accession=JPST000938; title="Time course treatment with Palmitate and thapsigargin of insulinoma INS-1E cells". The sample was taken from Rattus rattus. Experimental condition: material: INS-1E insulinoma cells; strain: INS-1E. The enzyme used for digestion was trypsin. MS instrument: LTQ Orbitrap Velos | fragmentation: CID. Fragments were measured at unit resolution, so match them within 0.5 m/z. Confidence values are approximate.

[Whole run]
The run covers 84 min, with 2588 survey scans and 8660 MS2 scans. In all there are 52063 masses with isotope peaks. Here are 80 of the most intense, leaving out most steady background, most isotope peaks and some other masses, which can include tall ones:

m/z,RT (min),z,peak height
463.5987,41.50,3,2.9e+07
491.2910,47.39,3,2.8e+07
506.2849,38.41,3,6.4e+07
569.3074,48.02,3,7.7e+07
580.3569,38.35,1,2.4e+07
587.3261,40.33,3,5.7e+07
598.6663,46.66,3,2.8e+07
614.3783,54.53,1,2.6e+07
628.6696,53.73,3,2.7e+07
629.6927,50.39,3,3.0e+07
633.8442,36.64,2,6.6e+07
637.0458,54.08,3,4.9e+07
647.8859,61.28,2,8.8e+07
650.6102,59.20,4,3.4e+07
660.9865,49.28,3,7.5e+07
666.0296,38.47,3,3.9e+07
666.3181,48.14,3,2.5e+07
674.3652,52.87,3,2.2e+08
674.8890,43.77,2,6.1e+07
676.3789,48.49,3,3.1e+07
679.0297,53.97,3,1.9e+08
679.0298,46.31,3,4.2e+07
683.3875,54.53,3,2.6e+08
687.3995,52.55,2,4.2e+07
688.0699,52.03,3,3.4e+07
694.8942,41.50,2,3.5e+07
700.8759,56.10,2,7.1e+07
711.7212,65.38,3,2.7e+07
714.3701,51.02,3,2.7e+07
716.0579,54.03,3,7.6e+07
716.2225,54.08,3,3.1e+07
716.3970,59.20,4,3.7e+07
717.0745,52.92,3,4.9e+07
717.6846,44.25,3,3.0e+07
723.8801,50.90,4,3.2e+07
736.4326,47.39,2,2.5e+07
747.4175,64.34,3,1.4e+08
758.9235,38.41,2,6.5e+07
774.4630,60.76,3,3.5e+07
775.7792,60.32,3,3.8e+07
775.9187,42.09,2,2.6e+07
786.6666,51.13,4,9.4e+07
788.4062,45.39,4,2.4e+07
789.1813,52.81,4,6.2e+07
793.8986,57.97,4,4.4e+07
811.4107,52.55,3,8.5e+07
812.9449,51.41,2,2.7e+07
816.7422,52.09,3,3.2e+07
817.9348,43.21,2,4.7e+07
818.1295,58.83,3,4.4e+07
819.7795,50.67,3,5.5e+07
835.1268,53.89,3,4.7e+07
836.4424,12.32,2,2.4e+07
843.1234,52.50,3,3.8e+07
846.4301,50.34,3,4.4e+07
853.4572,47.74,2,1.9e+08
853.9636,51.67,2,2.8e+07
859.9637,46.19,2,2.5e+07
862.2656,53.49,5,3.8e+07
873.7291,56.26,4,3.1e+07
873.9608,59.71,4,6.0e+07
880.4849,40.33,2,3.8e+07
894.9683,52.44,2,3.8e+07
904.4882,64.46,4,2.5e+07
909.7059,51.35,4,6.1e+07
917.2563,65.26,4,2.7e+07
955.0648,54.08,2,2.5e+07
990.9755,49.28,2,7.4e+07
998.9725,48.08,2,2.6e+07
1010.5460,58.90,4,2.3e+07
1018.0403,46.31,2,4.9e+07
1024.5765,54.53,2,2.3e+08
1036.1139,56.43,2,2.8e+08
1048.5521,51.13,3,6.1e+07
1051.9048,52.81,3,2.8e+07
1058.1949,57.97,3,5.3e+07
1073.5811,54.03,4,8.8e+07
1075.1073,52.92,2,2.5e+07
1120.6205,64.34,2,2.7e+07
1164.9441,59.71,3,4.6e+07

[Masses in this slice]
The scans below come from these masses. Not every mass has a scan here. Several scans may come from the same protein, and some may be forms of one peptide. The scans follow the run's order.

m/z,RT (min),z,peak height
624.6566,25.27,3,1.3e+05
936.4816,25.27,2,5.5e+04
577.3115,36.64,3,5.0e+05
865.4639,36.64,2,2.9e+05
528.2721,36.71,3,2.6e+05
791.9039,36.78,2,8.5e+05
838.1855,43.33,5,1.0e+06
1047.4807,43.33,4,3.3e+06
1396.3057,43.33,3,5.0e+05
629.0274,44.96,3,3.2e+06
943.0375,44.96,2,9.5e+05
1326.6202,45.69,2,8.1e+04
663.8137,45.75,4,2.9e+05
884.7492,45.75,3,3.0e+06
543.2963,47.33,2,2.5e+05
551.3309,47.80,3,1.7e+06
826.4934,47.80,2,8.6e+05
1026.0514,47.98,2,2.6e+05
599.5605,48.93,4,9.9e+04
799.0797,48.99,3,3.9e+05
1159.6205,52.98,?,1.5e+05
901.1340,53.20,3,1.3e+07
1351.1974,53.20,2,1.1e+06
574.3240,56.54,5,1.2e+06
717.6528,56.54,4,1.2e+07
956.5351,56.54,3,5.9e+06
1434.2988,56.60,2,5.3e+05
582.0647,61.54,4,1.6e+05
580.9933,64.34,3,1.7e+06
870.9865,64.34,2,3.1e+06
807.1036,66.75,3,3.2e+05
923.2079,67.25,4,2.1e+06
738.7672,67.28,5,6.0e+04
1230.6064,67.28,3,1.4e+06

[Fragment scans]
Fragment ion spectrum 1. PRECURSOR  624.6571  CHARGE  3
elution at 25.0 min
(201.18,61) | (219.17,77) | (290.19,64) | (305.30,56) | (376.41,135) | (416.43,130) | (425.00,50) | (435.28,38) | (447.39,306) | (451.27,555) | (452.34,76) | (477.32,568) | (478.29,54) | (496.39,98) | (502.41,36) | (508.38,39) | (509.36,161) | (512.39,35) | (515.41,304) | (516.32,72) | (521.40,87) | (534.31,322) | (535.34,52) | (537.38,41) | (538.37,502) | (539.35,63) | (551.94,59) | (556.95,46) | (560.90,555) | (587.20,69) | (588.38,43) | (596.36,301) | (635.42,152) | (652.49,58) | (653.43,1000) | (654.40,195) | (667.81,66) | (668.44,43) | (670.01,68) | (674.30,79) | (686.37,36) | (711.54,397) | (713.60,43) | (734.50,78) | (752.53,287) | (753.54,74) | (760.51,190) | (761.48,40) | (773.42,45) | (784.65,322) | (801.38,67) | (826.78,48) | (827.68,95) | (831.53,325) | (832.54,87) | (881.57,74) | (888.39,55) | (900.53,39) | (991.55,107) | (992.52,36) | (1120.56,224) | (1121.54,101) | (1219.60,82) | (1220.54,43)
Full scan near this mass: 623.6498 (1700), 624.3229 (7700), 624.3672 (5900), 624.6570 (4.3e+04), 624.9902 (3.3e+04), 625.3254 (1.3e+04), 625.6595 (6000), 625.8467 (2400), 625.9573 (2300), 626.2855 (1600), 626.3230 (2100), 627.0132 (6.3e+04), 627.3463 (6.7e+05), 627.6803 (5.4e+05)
Peptide matches:
- [iTRAQ8plex]-AASPEAC[Carbamidomethyl]EVDSK[iTRAQ8plex] (prob. 99%)
From: ATP-dependent DNA helicase Q1 (Recql, Q6AYJ1, Rattus norvegicus)
Peak labels: 451.27 = y1, 538.37 = y2, 653.43 = y3, 752.53 = y4, 881.57 = y5, 556.95 = y7 2+, 670.01 = y9 2+, 713.60 = y10 2+, 376.41 = b1, 447.39 = b2, 534.31 = b3, 760.51 = b5, 831.53 = b6, 416.43 = b6 2+, 991.55 = b7, 496.39 = b7 2+, 1120.56 = b8, 560.90 = b8 2+, 1219.60 = b9, 667.81 = b10 2+, 711.54 = b11 2+, 635.42 = y3-H2O, 734.50 = y4-H2O, 512.39 = y6-H2O 2+, 551.94 = b8-H2O 2+, 521.40 = y6 2+ or y2-NH3, 452.34 = y1 13C, 535.34 = b3 13C, 539.35 = y2 13C, 654.40 = y3 13C, 753.54 = y4 13C, 761.48 = b5 13C, 832.54 = b6 13C, 992.52 = b7 13C, 1121.54 = b8 13C, 1220.54 = b9 13C

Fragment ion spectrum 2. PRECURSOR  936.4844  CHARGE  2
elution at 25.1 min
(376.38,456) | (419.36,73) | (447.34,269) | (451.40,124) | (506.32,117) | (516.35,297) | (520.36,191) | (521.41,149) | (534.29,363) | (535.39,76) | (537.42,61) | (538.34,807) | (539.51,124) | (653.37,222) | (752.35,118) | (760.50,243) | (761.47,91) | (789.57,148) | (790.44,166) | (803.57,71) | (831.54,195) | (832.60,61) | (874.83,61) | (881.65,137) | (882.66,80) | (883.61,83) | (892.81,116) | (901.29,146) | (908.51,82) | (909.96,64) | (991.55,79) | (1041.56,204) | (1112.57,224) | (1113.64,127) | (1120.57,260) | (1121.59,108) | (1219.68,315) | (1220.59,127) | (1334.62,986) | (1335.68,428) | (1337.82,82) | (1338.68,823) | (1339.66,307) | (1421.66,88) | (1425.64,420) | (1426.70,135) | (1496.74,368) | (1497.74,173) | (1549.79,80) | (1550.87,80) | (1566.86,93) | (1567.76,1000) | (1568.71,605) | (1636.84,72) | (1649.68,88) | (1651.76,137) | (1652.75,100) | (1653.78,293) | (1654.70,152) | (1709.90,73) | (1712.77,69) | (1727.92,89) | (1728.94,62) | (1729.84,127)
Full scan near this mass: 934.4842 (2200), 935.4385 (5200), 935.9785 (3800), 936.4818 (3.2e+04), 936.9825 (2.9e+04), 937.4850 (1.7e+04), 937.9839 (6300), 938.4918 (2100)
The same neutral mass as scan 1, in a different charge state and at about the same time. The peaks in common include that scan's b7, b8, b9, y1, y2, y3, y4 and y5.
Peptide matches:
- [iTRAQ8plex]-AASPEAC[Carbamidomethyl]EVDSK[iTRAQ8plex] (prob. 99%)
From: ATP-dependent DNA helicase Q1 (Recql, Q6AYJ1, Rattus norvegicus)
Peak labels: 451.40 = y1, 538.34 = y2, 653.37 = y3, 752.35 = y4, 881.65 = y5, 1041.56 = y6, 1112.57 = y7, 1338.68 = y9, 1425.64 = y10, 1496.74 = y11, 376.38 = b1, 447.34 = b2, 534.29 = b3, 760.50 = b5, 831.54 = b6, 991.55 = b7, 1120.57 = b8, 1219.68 = b9, 1334.62 = b10, 1421.66 = b11, 520.36 = y2-H2O, 516.35 = b3-H2O, 419.36 = a2, 506.32 = a3, 803.57 = a6, 535.39 = b3 13C, 539.51 = y2 13C, 761.47 = b5 13C, 832.60 = b6 13C, 882.66 = y5 13C, 1113.64 = y7 13C, 1121.59 = b8 13C, 1220.59 = b9 13C, 1335.68 = b10 13C, 1339.66 = y9 13C, 1426.70 = y10 13C, 1497.74 = y11 13C

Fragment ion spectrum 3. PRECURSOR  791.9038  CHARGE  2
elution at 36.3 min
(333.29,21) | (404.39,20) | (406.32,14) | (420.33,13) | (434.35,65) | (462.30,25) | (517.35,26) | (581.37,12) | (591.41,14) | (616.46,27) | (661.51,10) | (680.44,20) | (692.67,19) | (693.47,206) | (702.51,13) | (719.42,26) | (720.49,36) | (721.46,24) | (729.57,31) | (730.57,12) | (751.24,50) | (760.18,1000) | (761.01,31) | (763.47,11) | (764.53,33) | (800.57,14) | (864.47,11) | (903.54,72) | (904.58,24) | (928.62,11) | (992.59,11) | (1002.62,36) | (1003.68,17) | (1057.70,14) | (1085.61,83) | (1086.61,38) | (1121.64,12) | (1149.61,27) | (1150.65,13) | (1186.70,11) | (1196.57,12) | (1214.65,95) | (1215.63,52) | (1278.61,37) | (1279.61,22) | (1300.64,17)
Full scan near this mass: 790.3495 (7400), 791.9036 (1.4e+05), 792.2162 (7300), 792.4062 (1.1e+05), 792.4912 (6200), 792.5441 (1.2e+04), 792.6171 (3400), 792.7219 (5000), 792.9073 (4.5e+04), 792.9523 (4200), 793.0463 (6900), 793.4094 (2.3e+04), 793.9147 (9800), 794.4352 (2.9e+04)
Peptide matches:
- [iTRAQ8plex]-EM[Oxidation]VLAQEESAR (prob. 90%)
From: ELKS/RAB6-interacting/CAST family member 1 (Erc1, A0A8I6GKZ4, Rattus norvegicus)
Peak labels: 333.29 = y3, 462.30 = y4, 719.42 = y6, 903.54 = y8, 1002.62 = y9, 1149.61 = y10, 434.35 = b1, 581.37 = b2, 680.44 = b3, 992.59 = b6, 1121.64 = b7, 904.58 = y8 13C, 1003.68 = y9 13C, 1150.65 = y10 13C

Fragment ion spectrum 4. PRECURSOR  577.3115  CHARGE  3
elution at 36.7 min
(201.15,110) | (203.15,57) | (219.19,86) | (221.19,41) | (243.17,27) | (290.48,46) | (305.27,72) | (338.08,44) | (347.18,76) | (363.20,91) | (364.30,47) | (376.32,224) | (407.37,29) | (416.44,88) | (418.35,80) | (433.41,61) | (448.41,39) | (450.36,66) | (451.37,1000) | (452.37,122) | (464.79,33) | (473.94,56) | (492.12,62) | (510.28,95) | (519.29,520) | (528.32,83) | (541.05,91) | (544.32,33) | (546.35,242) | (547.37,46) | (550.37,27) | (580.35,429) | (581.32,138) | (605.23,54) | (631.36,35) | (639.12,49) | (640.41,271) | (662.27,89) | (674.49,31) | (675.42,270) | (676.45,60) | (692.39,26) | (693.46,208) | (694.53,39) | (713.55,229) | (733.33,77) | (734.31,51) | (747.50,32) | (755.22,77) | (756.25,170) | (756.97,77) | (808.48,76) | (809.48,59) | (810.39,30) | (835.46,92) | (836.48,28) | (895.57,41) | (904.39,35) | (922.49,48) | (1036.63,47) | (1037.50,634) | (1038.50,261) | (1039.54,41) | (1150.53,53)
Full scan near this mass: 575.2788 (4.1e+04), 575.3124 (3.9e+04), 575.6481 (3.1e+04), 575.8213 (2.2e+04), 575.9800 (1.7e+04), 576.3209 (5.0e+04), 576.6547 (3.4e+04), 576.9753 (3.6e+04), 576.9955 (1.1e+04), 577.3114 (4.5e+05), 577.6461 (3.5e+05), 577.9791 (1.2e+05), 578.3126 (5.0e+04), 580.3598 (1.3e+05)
Peptide matches:
- [iTRAQ8plex]-AGLEC[Carbamidomethyl]SDIEK[iTRAQ8plex] (prob. 99%)
From: Kalirin (Kalrn, P97924, Rattus norvegicus)
Peak labels: 451.37 = y1, 580.35 = y2, 693.46 = y3, 808.48 = y4, 895.57 = y5, 448.41 = y5 2+, 376.32 = b1, 546.35 = b3, 675.42 = b4, 835.46 = b5, 418.35 = b5 2+, 922.49 = b6, 1037.50 = b7, 519.29 = b7 2+, 1150.53 = b8, 510.28 = b7-H2O 2+, 631.36 = b9-H2O 2+, 528.32 = y6 2+ or b3-H2O, 640.41 = b9 2+ or y8-H2O 2+, 452.37 = y1 13C, 547.37 = b3 13C, 581.32 = y2 13C, 694.53 = y3 13C, 836.48 = b5 13C, 1038.50 = b7 13C

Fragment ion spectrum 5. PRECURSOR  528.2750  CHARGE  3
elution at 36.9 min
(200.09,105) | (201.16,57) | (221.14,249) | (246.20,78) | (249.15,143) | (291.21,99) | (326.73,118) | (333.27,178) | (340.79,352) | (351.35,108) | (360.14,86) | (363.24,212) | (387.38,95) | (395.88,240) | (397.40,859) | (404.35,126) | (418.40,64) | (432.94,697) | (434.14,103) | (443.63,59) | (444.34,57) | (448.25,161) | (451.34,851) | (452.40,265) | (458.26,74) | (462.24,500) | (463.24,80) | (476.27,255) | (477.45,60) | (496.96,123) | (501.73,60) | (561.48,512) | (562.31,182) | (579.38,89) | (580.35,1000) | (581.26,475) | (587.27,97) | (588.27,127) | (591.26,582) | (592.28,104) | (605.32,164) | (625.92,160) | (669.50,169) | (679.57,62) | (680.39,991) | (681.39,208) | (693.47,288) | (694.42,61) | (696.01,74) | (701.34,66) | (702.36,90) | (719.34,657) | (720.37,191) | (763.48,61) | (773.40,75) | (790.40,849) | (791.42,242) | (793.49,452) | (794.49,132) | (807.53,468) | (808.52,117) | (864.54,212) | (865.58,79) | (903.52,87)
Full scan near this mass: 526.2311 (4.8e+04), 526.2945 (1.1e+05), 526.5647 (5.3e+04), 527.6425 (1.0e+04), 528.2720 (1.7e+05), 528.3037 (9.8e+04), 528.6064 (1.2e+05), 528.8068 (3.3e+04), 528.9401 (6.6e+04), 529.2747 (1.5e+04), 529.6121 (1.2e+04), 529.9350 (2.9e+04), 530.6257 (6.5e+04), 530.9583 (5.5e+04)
Same neutral mass as scan 3, in a different charge state. The peaks in common include scan 3's b3, y3, y4, y6 and y8.
Peptide matches:
- [iTRAQ8plex]-EM[Oxidation]VLAQEESAR (prob. 90%)
From: ELKS/RAB6-interacting/CAST family member 1 (Erc1, A0A8I6GKZ4, Rattus norvegicus)
Peak labels: 246.20 = y2, 333.27 = y3, 462.24 = y4, 591.26 = y5, 719.34 = y6, 360.14 = y6 2+, 790.40 = y7, 395.88 = y7 2+, 903.52 = y8, 501.73 = y9 2+, 680.39 = b3, 793.49 = b4, 397.40 = b4 2+, 864.54 = b5, 432.94 = b5 2+, 496.96 = b6 2+, 561.48 = b7 2+, 625.92 = b8 2+, 669.50 = b9 2+, 701.34 = y6-H2O, 702.36 = y6-NH3, 351.35 = y6-H2O 2+, 773.40 = y7-NH3, 696.01 = b10-H2O 2+, 463.24 = y4 13C, 592.28 = y5 13C, 681.39 = b3 13C, 720.37 = y6 13C, 791.42 = y7 13C, 794.49 = b4 13C, 865.58 = b5 13C

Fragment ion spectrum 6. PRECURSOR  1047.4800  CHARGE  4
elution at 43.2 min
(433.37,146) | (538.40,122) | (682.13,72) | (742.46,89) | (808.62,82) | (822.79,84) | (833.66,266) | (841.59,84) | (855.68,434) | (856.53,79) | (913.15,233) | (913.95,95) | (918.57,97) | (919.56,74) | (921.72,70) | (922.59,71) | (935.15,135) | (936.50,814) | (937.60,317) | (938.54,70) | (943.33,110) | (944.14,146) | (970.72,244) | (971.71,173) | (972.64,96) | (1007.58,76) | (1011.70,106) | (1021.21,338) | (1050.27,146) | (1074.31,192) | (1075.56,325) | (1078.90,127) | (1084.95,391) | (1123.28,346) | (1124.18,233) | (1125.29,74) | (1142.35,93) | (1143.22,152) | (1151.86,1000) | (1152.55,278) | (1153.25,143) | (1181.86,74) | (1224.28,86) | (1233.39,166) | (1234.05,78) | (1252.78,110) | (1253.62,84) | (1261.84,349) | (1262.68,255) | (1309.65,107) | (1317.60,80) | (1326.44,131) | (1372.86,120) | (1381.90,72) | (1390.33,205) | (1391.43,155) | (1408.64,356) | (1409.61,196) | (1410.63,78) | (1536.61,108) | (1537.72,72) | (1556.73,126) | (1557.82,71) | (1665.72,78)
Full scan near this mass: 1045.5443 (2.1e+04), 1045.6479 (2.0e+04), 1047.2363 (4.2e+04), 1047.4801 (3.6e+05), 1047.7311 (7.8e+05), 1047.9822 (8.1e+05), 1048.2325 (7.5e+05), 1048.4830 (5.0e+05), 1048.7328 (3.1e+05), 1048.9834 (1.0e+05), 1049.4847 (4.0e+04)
Peptide matches:
- [iTRAQ8plex]-QGSGSSQPM[Oxidation]EVQEGYGFGTDDPYSSAEPHVSGM[Oxidation]K[iTRAQ8plex] (prob. 99%)
From: Transcription intermediary factor 1-beta (Trim28, O08629, Rattus norvegicus)
Peak labels: 742.46 = y4, 1075.56 = y7, 538.40 = y7 2+, 682.13 = y10 2+, 855.68 = y13 2+, 913.15 = y14 2+, 970.72 = y15 2+, 1021.21 = y16 2+, 1123.28 = y18 2+, 1151.86 = y19 2+, 1261.84 = y21 2+, 1326.44 = y22 2+, 1390.33 = y23 2+, 1084.95 = y27 3+, 433.37 = b1, 808.62 = b6, 936.50 = b7, 1309.65 = b10, 1408.64 = b11, 1536.61 = b12, 1665.72 = b13, 1074.31 = b18 2+, 1181.86 = b20 2+, 1556.73 = b27 2+, 1224.28 = y20-H2O 2+, 918.57 = b7-H2O, 1152.55 = a9, 841.59 = y5 or y21 3+, 1233.39 = y20 2+ or y32 3+, 937.60 = b7 13C, 1409.61 = b11 13C, 1537.72 = b12 13C

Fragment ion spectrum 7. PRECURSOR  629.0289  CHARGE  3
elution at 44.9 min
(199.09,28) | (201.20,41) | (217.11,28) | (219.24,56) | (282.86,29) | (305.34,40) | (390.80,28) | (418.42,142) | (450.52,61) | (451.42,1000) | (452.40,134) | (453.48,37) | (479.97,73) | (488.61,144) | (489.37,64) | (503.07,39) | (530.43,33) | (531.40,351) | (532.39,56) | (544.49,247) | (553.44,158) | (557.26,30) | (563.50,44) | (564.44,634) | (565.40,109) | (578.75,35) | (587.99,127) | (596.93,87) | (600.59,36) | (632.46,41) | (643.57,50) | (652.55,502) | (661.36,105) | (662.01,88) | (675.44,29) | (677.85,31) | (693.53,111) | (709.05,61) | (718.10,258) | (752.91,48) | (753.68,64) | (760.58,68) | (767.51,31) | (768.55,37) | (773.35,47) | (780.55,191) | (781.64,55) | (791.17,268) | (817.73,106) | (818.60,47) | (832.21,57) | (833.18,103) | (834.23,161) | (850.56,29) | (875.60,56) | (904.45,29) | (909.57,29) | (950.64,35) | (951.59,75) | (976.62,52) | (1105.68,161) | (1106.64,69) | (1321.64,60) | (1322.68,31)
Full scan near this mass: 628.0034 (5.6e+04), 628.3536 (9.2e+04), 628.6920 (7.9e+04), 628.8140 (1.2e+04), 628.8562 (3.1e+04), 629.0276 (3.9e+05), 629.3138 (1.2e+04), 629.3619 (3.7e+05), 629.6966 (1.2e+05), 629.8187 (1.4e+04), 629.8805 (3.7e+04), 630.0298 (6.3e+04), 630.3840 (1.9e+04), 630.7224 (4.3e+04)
Peptide matches:
- [iTRAQ8plex]-LITQDTESELK[iTRAQ8plex] (prob. 99%)
From: Signal transducer and activator of transcription 5A (Stat5a, Q62771, Rattus norvegicus) (or a close relative)
Peak labels: 451.42 = y1, 564.44 = y2, 282.86 = y2 2+, 693.53 = y3, 780.55 = y4, 390.80 = y4 2+, 909.57 = y5, 563.50 = y7 2+, 677.85 = y9 2+, 418.42 = b1, 531.40 = b2, 632.46 = b3, 760.58 = b4, 875.60 = b5, 976.62 = b6, 488.61 = b6 2+, 1105.68 = b7, 553.44 = b7 2+, 596.93 = b8 2+, 1321.64 = b9, 661.36 = b9 2+, 718.10 = b10 2+, 675.44 = y3-H2O, 479.97 = b6-H2O 2+, 544.49 = b7-H2O 2+, 587.99 = b8-H2O 2+, 652.55 = b9-H2O 2+, 709.05 = b10-H2O 2+, 452.40 = y1 13C, 532.39 = b2 13C, 565.40 = y2 13C, 781.64 = y4 13C, 1106.64 = b7 13C, 1322.68 = b9 13C

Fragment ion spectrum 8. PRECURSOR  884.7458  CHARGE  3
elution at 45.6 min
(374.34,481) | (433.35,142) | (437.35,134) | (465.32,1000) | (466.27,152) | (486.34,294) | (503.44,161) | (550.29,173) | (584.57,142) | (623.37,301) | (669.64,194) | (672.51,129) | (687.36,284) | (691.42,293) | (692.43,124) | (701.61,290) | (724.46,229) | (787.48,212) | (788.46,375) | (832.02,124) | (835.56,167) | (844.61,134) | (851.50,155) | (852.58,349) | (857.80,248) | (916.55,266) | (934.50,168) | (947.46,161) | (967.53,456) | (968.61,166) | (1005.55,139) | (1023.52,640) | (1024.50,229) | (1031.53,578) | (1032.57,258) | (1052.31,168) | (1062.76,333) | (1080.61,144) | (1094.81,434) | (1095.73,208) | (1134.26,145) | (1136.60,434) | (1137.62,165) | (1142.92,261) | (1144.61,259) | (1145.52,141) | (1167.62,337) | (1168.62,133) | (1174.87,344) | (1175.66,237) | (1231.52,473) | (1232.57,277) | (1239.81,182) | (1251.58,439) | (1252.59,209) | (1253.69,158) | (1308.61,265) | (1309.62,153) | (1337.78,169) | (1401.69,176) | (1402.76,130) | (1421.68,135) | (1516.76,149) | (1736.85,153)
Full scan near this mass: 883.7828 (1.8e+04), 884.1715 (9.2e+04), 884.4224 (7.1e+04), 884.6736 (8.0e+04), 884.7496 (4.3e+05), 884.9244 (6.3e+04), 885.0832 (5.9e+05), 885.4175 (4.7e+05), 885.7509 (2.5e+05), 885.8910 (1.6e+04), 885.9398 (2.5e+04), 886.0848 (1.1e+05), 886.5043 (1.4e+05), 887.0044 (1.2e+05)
Peptide matches:
- [iTRAQ8plex]-C[Carbamidomethyl]PEC[Carbamidomethyl]TAIDGLSLDQTHM[Oxidation]VER (prob. 99%)
From: Exostosin glycosyltransferase 2 (Ext2, A0A0G2KAH7, Rattus norvegicus)
Peak labels: 550.29 = y4, 687.36 = y5, 788.46 = y6, 916.55 = y7, 1031.53 = y8, 1144.61 = y9, 1231.52 = y10, 1401.69 = y12, 701.61 = y12 2+, 1516.76 = y13, 1094.81 = y19 2+, 465.32 = b1, 691.42 = b3, 1023.52 = b6, 1136.60 = b7, 1251.58 = b8, 1308.61 = b9, 1421.68 = b10, 1736.85 = b13, 1052.31 = b16 2+, 1174.87 = b18 2+, 1239.81 = b19 2+, 934.50 = b5-H2O, 1005.55 = b6-H2O, 437.35 = a1, 466.27 = b1 13C, 692.43 = b3 13C, 1024.50 = b6 13C, 1032.57 = y8 13C, 1137.62 = b7 13C, 1145.52 = y9 13C, 1232.57 = y10 13C, 1252.59 = b8 13C, 1309.62 = b9 13C, 1402.76 = y12 13C

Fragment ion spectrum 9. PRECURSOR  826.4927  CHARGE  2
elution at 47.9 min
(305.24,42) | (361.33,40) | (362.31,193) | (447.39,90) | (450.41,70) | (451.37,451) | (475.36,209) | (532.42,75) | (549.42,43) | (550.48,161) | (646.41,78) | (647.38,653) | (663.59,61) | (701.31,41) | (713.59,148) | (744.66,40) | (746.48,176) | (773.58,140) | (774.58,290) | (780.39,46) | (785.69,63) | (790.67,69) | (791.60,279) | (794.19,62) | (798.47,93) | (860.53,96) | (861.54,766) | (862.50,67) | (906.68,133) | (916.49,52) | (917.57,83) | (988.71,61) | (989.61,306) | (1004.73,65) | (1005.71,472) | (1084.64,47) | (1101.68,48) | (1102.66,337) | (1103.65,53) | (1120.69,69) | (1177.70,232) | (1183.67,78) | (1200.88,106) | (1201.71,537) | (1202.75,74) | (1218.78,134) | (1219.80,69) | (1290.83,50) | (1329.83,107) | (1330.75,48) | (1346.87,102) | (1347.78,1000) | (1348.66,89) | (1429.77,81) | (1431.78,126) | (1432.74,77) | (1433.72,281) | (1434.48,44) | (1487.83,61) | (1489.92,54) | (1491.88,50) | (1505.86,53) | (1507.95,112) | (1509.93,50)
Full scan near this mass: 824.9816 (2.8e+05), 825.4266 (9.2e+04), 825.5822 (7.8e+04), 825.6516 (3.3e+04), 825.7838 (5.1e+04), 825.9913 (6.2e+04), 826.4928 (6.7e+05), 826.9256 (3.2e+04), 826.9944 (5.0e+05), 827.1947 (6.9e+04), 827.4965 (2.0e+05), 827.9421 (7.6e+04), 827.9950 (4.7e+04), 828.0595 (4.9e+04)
Peptide matches:
- [iTRAQ8plex]-GLGDVDQLVK[iTRAQ8plex] (prob. 99%)
From: Lipoprotein lipase (Lpl, Q06000, Rattus norvegicus)
Peak labels: 451.37 = y1, 550.48 = y2, 663.59 = y3, 791.60 = y4, 906.68 = y5, 1005.71 = y6, 1120.69 = y7, 1177.70 = y8, 1290.83 = y9, 362.31 = b1, 475.36 = b2, 647.38 = b4, 746.48 = b5, 861.54 = b6, 989.61 = b7, 1102.66 = b8, 1201.71 = b9, 773.58 = y4-H2O, 774.58 = y4-NH3, 988.71 = y6-NH3, 1084.64 = b8-H2O, 1183.67 = b9-H2O, 447.39 = a2, 862.50 = b6 13C, 1202.75 = b9 13C

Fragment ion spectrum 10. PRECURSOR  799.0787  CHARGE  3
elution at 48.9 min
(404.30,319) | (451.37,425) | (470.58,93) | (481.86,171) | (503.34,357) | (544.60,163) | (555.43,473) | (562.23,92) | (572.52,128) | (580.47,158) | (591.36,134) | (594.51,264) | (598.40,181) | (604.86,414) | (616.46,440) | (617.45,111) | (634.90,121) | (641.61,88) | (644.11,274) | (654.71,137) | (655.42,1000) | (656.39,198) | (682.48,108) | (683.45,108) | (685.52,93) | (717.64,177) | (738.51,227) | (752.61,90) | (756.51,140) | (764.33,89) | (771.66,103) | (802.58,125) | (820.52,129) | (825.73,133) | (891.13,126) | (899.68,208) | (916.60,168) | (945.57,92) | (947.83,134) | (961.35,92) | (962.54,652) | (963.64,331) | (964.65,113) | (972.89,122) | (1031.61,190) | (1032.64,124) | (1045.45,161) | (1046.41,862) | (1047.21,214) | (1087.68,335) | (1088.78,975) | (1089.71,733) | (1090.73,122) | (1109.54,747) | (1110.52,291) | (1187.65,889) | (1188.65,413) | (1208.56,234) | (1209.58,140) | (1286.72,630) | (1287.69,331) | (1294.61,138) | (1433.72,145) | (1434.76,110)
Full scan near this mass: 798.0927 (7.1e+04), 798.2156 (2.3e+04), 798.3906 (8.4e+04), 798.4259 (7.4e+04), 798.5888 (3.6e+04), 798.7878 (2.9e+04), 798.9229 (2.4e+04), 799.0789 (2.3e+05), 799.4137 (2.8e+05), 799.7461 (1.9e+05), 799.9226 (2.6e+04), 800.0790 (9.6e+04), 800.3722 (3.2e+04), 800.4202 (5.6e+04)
Peptide matches:
- [iTRAQ8plex]-VVIGDQDGVVM[Oxidation]C[Carbamidomethyl]FGM[Oxidation]K[iTRAQ8plex] (prob. 99%)
From: Bardet-Biedl syndrome 7 protein homolog (Bbs7, Q66H90, Rattus norvegicus)
Peak labels: 451.37 = y1, 598.40 = y2, 655.42 = y3, 802.58 = y4, 962.54 = y5, 481.86 = y5 2+, 1109.54 = y6, 555.43 = y6 2+, 1208.56 = y7, 604.86 = y7 2+, 404.30 = b1, 503.34 = b2, 616.46 = b3, 916.60 = b6, 1031.61 = b7, 1187.65 = b9, 594.51 = b9 2+, 1286.72 = b10, 644.11 = b10 2+, 1433.72 = b11, 717.64 = b11 2+, 899.68 = b14 2+, 972.89 = b15 2+, 634.90 = b10-H2O 2+, 617.45 = b3 13C, 656.39 = y3 13C, 963.64 = y5 13C, 1032.64 = b7 13C, 1110.52 = y6 13C, 1188.65 = b9 13C, 1209.58 = y7 13C, 1287.69 = b10 13C, 1434.76 = b11 13C

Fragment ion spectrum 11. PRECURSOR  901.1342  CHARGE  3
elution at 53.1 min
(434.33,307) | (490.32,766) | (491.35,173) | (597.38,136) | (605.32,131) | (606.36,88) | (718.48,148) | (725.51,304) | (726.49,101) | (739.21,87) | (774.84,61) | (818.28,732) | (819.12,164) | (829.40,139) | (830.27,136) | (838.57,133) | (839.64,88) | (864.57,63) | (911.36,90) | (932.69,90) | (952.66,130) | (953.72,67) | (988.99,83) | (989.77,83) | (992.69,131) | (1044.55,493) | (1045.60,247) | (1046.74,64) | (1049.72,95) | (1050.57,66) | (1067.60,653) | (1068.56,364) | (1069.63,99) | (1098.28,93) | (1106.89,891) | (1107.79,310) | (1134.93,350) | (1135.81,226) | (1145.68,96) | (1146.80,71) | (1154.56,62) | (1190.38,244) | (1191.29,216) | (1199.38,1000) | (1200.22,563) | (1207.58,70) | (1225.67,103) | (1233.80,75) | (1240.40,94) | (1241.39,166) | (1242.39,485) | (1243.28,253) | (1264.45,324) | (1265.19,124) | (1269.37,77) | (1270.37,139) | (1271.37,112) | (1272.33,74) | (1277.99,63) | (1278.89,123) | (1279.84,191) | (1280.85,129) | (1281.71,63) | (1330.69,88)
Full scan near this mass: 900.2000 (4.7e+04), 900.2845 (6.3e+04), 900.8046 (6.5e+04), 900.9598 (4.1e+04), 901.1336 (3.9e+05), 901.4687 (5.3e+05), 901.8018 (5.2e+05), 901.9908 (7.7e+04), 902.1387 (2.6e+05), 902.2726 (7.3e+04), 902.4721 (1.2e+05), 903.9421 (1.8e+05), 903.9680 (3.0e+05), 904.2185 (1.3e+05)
Peptide matches:
- [iTRAQ8plex]-EYQLNDSAK[iTRAQ8plex]YYLDSLDR (prob. 99%)
From: Guanine nucleotide-binding protein G(o) subunit alpha (Gnao1, P59215, Rattus norvegicus)
Peak labels: 490.32 = y4, 605.32 = y5, 718.48 = y6, 1044.55 = y8, 739.21 = y9 2+, 818.28 = y11 2+, 932.69 = y13 2+, 988.99 = y14 2+, 1134.93 = y16 2+, 434.33 = b1, 597.38 = b2, 725.51 = b3, 838.57 = b4, 952.66 = b5, 1067.60 = b6, 1154.56 = b7, 1225.67 = b8, 829.40 = b9 2+, 911.36 = b10 2+, 992.69 = b11 2+, 1106.89 = b13 2+, 1264.45 = b16 2+, 864.57 = y7-NH3, 1207.58 = b8-H2O, 491.35 = y4 13C, 726.49 = b3 13C, 839.64 = b4 13C, 953.72 = b5 13C, 1045.60 = y8 13C, 1068.56 = b6 13C

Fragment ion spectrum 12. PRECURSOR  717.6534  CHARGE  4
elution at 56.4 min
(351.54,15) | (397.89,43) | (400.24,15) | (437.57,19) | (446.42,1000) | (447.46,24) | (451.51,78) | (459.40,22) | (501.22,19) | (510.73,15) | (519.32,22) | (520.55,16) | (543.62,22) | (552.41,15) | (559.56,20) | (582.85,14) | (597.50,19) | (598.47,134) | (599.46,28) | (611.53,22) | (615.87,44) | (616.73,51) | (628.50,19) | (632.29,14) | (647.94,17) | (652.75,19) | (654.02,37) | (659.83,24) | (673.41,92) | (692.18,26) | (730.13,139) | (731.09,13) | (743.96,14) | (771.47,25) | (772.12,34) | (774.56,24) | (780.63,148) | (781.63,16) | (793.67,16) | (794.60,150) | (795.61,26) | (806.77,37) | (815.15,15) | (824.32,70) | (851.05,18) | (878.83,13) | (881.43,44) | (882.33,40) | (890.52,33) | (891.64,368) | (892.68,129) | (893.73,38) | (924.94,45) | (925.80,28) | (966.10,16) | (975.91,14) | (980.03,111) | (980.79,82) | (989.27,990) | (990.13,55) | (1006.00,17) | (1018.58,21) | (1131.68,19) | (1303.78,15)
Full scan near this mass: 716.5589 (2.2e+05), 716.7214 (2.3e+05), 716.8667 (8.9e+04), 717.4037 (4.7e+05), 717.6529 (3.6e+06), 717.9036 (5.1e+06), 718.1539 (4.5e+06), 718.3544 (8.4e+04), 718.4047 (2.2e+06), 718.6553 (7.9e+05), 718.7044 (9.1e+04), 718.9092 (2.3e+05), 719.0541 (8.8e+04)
Peptide matches:
- [iTRAQ8plex]-VSLERLDLDLTSDSQPPVFK[iTRAQ8plex] (prob. 99%)
From: Transcription intermediary factor 1-beta (Trim28, O08629, Rattus norvegicus)
Peak labels: 451.51 = y1, 598.47 = y2, 794.60 = y4, 397.89 = y4 2+, 891.64 = y5, 446.42 = y5 2+, 611.53 = y8 2+, 559.56 = b7 2+, 615.87 = b8 2+, 673.41 = b9 2+, 730.13 = b10 2+, 780.63 = b11 2+, 824.32 = b12 2+, 989.27 = b15 2+, 980.03 = b15-H2O 2+, 599.46 = y2 13C, 795.61 = y4 13C, 892.68 = y5 13C

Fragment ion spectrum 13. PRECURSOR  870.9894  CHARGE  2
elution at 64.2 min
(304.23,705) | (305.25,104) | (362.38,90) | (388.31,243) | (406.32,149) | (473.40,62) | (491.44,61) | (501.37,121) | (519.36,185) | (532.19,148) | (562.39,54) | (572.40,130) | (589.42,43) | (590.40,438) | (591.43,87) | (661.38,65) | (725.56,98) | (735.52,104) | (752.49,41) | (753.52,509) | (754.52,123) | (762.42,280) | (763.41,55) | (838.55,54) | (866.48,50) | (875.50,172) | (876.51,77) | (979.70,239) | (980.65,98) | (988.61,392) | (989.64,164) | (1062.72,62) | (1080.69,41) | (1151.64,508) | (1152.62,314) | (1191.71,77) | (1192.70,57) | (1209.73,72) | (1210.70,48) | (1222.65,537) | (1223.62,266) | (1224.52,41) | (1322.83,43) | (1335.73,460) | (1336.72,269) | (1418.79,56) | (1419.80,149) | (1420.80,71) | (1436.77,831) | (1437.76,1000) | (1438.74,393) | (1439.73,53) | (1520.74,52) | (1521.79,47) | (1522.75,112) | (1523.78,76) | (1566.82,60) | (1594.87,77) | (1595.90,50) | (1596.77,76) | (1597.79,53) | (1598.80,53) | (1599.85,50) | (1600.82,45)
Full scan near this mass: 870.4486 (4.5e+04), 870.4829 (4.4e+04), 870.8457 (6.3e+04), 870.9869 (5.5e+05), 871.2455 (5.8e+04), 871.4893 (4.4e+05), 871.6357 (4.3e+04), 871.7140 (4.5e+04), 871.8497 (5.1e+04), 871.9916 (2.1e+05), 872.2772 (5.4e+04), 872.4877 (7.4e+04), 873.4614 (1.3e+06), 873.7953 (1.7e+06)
Peptide matches:
- [iTRAQ8plex]-TLAYIITELDER (prob. 99%)
From: V-type proton ATPase subunit D (Atp6v1d, A0A8I6A161, Rattus norvegicus)
Peak labels: 304.23 = y2, 532.19 = y4, 661.38 = y5, 762.42 = y6, 875.50 = y7, 988.61 = y8, 1151.64 = y9, 1222.65 = y10, 1335.73 = y11, 406.32 = b1, 519.36 = b2, 590.40 = b3, 753.52 = b4, 866.48 = b5, 979.70 = b6, 1080.69 = b7, 1209.73 = b8, 1322.83 = b9, 1437.76 = b10, 1566.82 = b11, 501.37 = b2-H2O, 572.40 = b3-H2O, 735.52 = b4-H2O, 1062.72 = b7-H2O, 1191.71 = b8-H2O, 1419.80 = b10-H2O, 491.44 = a2, 562.39 = a3, 725.56 = a4, 838.55 = a5, 591.43 = b3 13C, 754.52 = b4 13C, 763.41 = y6 13C, 876.51 = y7 13C, 980.65 = b6 13C, 989.64 = y8 13C, 1152.62 = y9 13C, 1192.70 = b8-H2O 13C, 1210.70 = b8 13C, 1223.62 = y10 13C, 1336.72 = y11 13C, 1420.80 = b10-H2O 13C, 1438.74 = b10 13C

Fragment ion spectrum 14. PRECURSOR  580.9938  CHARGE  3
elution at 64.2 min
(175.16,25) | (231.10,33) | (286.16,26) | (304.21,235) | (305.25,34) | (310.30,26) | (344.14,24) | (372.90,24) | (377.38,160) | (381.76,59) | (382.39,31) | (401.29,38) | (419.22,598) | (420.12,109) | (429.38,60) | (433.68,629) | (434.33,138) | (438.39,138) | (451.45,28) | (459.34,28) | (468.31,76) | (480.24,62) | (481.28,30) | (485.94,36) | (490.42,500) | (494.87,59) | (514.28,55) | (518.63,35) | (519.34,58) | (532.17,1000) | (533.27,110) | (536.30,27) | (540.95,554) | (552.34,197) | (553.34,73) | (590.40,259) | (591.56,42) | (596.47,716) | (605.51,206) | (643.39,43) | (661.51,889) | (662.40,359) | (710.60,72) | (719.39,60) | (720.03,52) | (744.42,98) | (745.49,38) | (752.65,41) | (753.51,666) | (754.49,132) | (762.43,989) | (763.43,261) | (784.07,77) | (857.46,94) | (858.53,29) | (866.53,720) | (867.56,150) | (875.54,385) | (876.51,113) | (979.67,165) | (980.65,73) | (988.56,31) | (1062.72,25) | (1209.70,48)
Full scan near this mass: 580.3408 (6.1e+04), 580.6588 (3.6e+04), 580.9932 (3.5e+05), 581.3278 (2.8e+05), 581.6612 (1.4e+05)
The same neutral mass as scan 13, in a different charge state and at about the same time. Recurring here: scan 13's b5, b6, b8, y2, y5, y6, y7 and y8.
Peptide matches:
- [iTRAQ8plex]-TLAYIITELDER (prob. 99%)
From: V-type proton ATPase subunit D (Atp6v1d, A0A8I6A161, Rattus norvegicus)
Peak labels: 175.16 = y1, 304.21 = y2, 419.22 = y3, 661.51 = y5, 762.43 = y6, 381.76 = y6 2+, 875.54 = y7, 438.39 = y7 2+, 988.56 = y8, 494.87 = y8 2+, 519.34 = b2, 590.40 = b3, 753.51 = b4, 377.38 = b4 2+, 866.53 = b5, 979.67 = b6, 490.42 = b6 2+, 540.95 = b7 2+, 1209.70 = b8, 605.51 = b8 2+, 719.39 = b10 2+, 784.07 = b11 2+, 286.16 = y2-H2O, 401.29 = y3-H2O, 514.28 = y4-H2O, 643.39 = y5-H2O, 744.42 = y6-H2O, 857.46 = y7-H2O, 429.38 = y7-H2O 2+, 485.94 = y8-H2O 2+, 1062.72 = b7-H2O, 596.47 = b8-H2O 2+, 710.60 = b10-H2O 2+, 532.17 = b7-H2O 2+ or y4, 420.12 = y3 13C, 591.56 = b3 13C, 662.40 = y5 13C, 745.49 = y6-H2O 13C, 754.49 = b4 13C, 763.43 = y6 13C, 858.53 = y7-H2O 13C, 867.56 = b5 13C, 876.51 = y7 13C, 980.65 = b6 13C

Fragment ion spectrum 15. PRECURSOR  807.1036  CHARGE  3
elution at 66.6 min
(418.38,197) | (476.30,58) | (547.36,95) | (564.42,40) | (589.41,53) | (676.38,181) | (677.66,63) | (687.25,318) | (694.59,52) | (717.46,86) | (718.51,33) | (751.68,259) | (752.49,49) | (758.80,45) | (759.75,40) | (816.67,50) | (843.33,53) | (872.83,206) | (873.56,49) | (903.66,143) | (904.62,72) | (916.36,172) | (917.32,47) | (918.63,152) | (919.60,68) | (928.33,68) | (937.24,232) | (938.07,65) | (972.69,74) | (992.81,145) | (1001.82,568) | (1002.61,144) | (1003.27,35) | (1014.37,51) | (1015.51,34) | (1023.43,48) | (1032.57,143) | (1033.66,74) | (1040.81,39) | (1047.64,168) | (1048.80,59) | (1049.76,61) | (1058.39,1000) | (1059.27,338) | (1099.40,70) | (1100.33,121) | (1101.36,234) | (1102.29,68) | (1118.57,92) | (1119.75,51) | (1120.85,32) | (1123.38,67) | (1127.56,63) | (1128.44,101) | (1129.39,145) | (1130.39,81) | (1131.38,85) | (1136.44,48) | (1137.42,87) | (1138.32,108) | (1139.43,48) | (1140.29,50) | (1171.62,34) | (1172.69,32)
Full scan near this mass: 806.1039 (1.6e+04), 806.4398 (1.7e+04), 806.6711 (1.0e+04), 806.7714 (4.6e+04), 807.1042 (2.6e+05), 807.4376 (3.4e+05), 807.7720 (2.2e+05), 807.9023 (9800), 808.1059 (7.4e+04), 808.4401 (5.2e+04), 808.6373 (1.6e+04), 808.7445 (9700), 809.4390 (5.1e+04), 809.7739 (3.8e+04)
Peptide matches:
- [iTRAQ8plex]-IEELEEALRESVQITAER (prob. 99%)
From: ELKS/RAB6-interacting/CAST family member 1 (Erc1, A0A8I6GKZ4, Rattus norvegicus)
Peak labels: 476.30 = y4, 589.41 = y5, 717.46 = y6, 903.66 = y8, 1032.57 = y9, 687.25 = y12 2+, 751.68 = y13 2+, 872.83 = y15 2+, 937.24 = y16 2+, 1001.82 = y17 2+, 418.38 = b1, 547.36 = b2, 676.38 = b3, 918.63 = b5, 1047.64 = b6, 1118.57 = b7, 694.59 = b9 2+, 916.36 = b13 2+, 972.69 = b14 2+, 1058.39 = b16 2+, 992.81 = y17-H2O 2+, 718.51 = y6 13C, 904.62 = y8 13C, 919.60 = b5 13C, 1033.66 = y9 13C, 1048.80 = b6 13C, 1119.75 = b7 13C

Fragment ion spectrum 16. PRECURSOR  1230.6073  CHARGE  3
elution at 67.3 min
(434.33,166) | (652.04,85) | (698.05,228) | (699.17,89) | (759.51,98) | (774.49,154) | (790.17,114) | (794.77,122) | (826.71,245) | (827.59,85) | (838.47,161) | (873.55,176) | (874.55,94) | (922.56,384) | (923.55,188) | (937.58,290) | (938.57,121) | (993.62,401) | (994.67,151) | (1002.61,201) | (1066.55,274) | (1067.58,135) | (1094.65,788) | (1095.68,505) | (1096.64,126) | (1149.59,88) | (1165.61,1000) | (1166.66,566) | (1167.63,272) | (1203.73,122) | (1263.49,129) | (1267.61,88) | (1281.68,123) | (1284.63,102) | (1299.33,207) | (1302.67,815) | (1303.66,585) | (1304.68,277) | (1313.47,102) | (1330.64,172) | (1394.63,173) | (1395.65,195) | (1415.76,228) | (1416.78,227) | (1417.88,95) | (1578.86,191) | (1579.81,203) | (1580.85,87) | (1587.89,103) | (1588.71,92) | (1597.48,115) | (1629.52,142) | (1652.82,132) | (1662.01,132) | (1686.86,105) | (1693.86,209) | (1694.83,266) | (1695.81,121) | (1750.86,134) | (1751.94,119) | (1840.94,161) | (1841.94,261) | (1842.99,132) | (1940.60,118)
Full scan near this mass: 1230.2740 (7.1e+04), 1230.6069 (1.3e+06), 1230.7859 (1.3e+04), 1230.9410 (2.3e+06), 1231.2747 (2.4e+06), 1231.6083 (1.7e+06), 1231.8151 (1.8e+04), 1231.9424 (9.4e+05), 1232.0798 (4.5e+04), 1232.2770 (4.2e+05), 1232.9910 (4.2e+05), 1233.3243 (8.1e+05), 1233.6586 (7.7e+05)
Peptide matches:
- [iTRAQ8plex]-EM[Oxidation]QEVETNLQEVVFDYLHATAYQNTALGR (prob. 99%)
From: Mitochondrial-processing peptidase subunit beta (Pmpcb, Q03346, Rattus norvegicus)
Peak labels: 759.51 = y7, 922.56 = y8, 993.62 = y9, 1094.65 = y10, 1165.61 = y11, 1302.67 = y12, 652.04 = y12 2+, 1415.76 = y13, 1578.86 = y14, 790.17 = y14 2+, 1693.86 = y15, 1840.94 = y16, 434.33 = b1, 838.47 = b4, 937.58 = b5, 1066.55 = b6, 1281.68 = b8, 1394.63 = b9, 698.05 = b9 2+, 1750.86 = b12, 1284.63 = y12-H2O, 1149.59 = b7-H2O, 923.55 = y8 13C, 938.57 = b5 13C, 994.67 = y9 13C, 1067.58 = b6 13C, 1095.68 = y10 13C, 1166.66 = y11 13C, 1303.66 = y12 13C, 1416.78 = y13 13C, 1579.81 = y14 13C, 1694.83 = y15 13C, 1751.94 = b12 13C

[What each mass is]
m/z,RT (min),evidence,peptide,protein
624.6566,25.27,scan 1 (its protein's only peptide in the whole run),[iTRAQ8plex]-AASPEAC[Carbamidomethyl]EVDSK[iTRAQ8plex],Recql (rests on one peptide)
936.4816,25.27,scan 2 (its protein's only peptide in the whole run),[iTRAQ8plex]-AASPEAC[Carbamidomethyl]EVDSK[iTRAQ8plex],Recql (rests on one peptide)
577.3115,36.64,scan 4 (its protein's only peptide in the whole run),[iTRAQ8plex]-AGLEC[Carbamidomethyl]SDIEK[iTRAQ8plex],Kalrn (rests on one peptide)
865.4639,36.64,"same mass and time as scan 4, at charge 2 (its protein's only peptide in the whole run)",[iTRAQ8plex]-AGLEC[Carbamidomethyl]SDIEK[iTRAQ8plex],Kalrn (rests on one peptide)
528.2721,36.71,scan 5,[iTRAQ8plex]-EM[Oxidation]VLAQEESAR,Erc1
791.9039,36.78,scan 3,[iTRAQ8plex]-EM[Oxidation]VLAQEESAR,Erc1
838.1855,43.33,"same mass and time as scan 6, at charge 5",[iTRAQ8plex]-QGSGSSQPM[Oxidation]EVQEGYGFGTDDPYSSAEPHVSGM[Oxidation]K[iTRAQ8plex],Trim28
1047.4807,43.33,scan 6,[iTRAQ8plex]-QGSGSSQPM[Oxidation]EVQEGYGFGTDDPYSSAEPHVSGM[Oxidation]K[iTRAQ8plex],Trim28
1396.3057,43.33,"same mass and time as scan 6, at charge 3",[iTRAQ8plex]-QGSGSSQPM[Oxidation]EVQEGYGFGTDDPYSSAEPHVSGM[Oxidation]K[iTRAQ8plex],Trim28
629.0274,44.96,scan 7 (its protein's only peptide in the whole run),[iTRAQ8plex]-LITQDTESELK[iTRAQ8plex],Stat5a (or a close relative) (rests on one peptide)
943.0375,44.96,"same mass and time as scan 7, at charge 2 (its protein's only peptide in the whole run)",[iTRAQ8plex]-LITQDTESELK[iTRAQ8plex],Stat5a (or a close relative) (rests on one peptide)
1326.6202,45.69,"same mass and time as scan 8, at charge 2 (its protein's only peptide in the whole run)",[iTRAQ8plex]-C[Carbamidomethyl]PEC[Carbamidomethyl]TAIDGLSLDQTHM[Oxidation]VER,Ext2 (rests on one peptide)
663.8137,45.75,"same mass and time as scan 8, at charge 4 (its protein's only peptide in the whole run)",[iTRAQ8plex]-C[Carbamidomethyl]PEC[Carbamidomethyl]TAIDGLSLDQTHM[Oxidation]VER,Ext2 (rests on one peptide)
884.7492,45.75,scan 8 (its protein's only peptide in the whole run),[iTRAQ8plex]-C[Carbamidomethyl]PEC[Carbamidomethyl]TAIDGLSLDQTHM[Oxidation]VER,Ext2 (rests on one peptide)
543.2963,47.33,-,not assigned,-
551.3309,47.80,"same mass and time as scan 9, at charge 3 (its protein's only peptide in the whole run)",[iTRAQ8plex]-GLGDVDQLVK[iTRAQ8plex],Lpl (rests on one peptide)
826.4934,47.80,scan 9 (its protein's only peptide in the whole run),[iTRAQ8plex]-GLGDVDQLVK[iTRAQ8plex],Lpl (rests on one peptide)
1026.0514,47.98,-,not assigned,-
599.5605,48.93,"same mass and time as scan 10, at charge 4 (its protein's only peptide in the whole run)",[iTRAQ8plex]-VVIGDQDGVVM[Oxidation]C[Carbamidomethyl]FGM[Oxidation]K[iTRAQ8plex],Bbs7 (rests on one peptide)
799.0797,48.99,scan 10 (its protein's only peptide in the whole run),[iTRAQ8plex]-VVIGDQDGVVM[Oxidation]C[Carbamidomethyl]FGM[Oxidation]K[iTRAQ8plex],Bbs7 (rests on one peptide)
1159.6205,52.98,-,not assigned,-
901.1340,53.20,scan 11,[iTRAQ8plex]-EYQLNDSAK[iTRAQ8plex]YYLDSLDR,Gnao1
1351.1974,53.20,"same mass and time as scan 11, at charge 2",[iTRAQ8plex]-EYQLNDSAK[iTRAQ8plex]YYLDSLDR,Gnao1
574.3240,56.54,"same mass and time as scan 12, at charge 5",[iTRAQ8plex]-VSLERLDLDLTSDSQPPVFK[iTRAQ8plex],Trim28
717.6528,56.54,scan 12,[iTRAQ8plex]-VSLERLDLDLTSDSQPPVFK[iTRAQ8plex],Trim28
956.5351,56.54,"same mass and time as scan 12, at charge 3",[iTRAQ8plex]-VSLERLDLDLTSDSQPPVFK[iTRAQ8plex],Trim28
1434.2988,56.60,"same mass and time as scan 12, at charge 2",[iTRAQ8plex]-VSLERLDLDLTSDSQPPVFK[iTRAQ8plex],Trim28
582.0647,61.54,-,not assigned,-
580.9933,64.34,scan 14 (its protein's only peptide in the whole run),[iTRAQ8plex]-TLAYIITELDER,Atp6v1d (rests on one peptide)
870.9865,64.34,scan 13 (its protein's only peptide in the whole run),[iTRAQ8plex]-TLAYIITELDER,Atp6v1d (rests on one peptide)
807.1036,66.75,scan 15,[iTRAQ8plex]-IEELEEALRESVQITAER,Erc1
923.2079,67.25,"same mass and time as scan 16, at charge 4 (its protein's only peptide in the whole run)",[iTRAQ8plex]-EM[Oxidation]QEVETNLQEVVFDYLHATAYQNTALGR,Pmpcb (rests on one peptide)
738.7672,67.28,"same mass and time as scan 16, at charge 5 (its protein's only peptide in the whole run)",[iTRAQ8plex]-EM[Oxidation]QEVETNLQEVVFDYLHATAYQNTALGR,Pmpcb (rests on one peptide)
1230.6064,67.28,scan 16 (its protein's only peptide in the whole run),[iTRAQ8plex]-EM[Oxidation]QEVETNLQEVVFDYLHATAYQNTALGR,Pmpcb (rests on one peptide)

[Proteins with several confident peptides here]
- Scans 3, 5 and 15: 2 peptides of ELKS/RAB6-interacting/CAST family member 1 (Erc1, A0A8I6GKZ4, Rattus norvegicus). These scans cover residues 843-871 of its 1120 residues.
- Scans 6 and 12: 2 peptides of Transcription intermediary factor 1-beta (Trim28, O08629, Rattus norvegicus). These scans cover residues 437-470 and 489-508 of its 835 residues.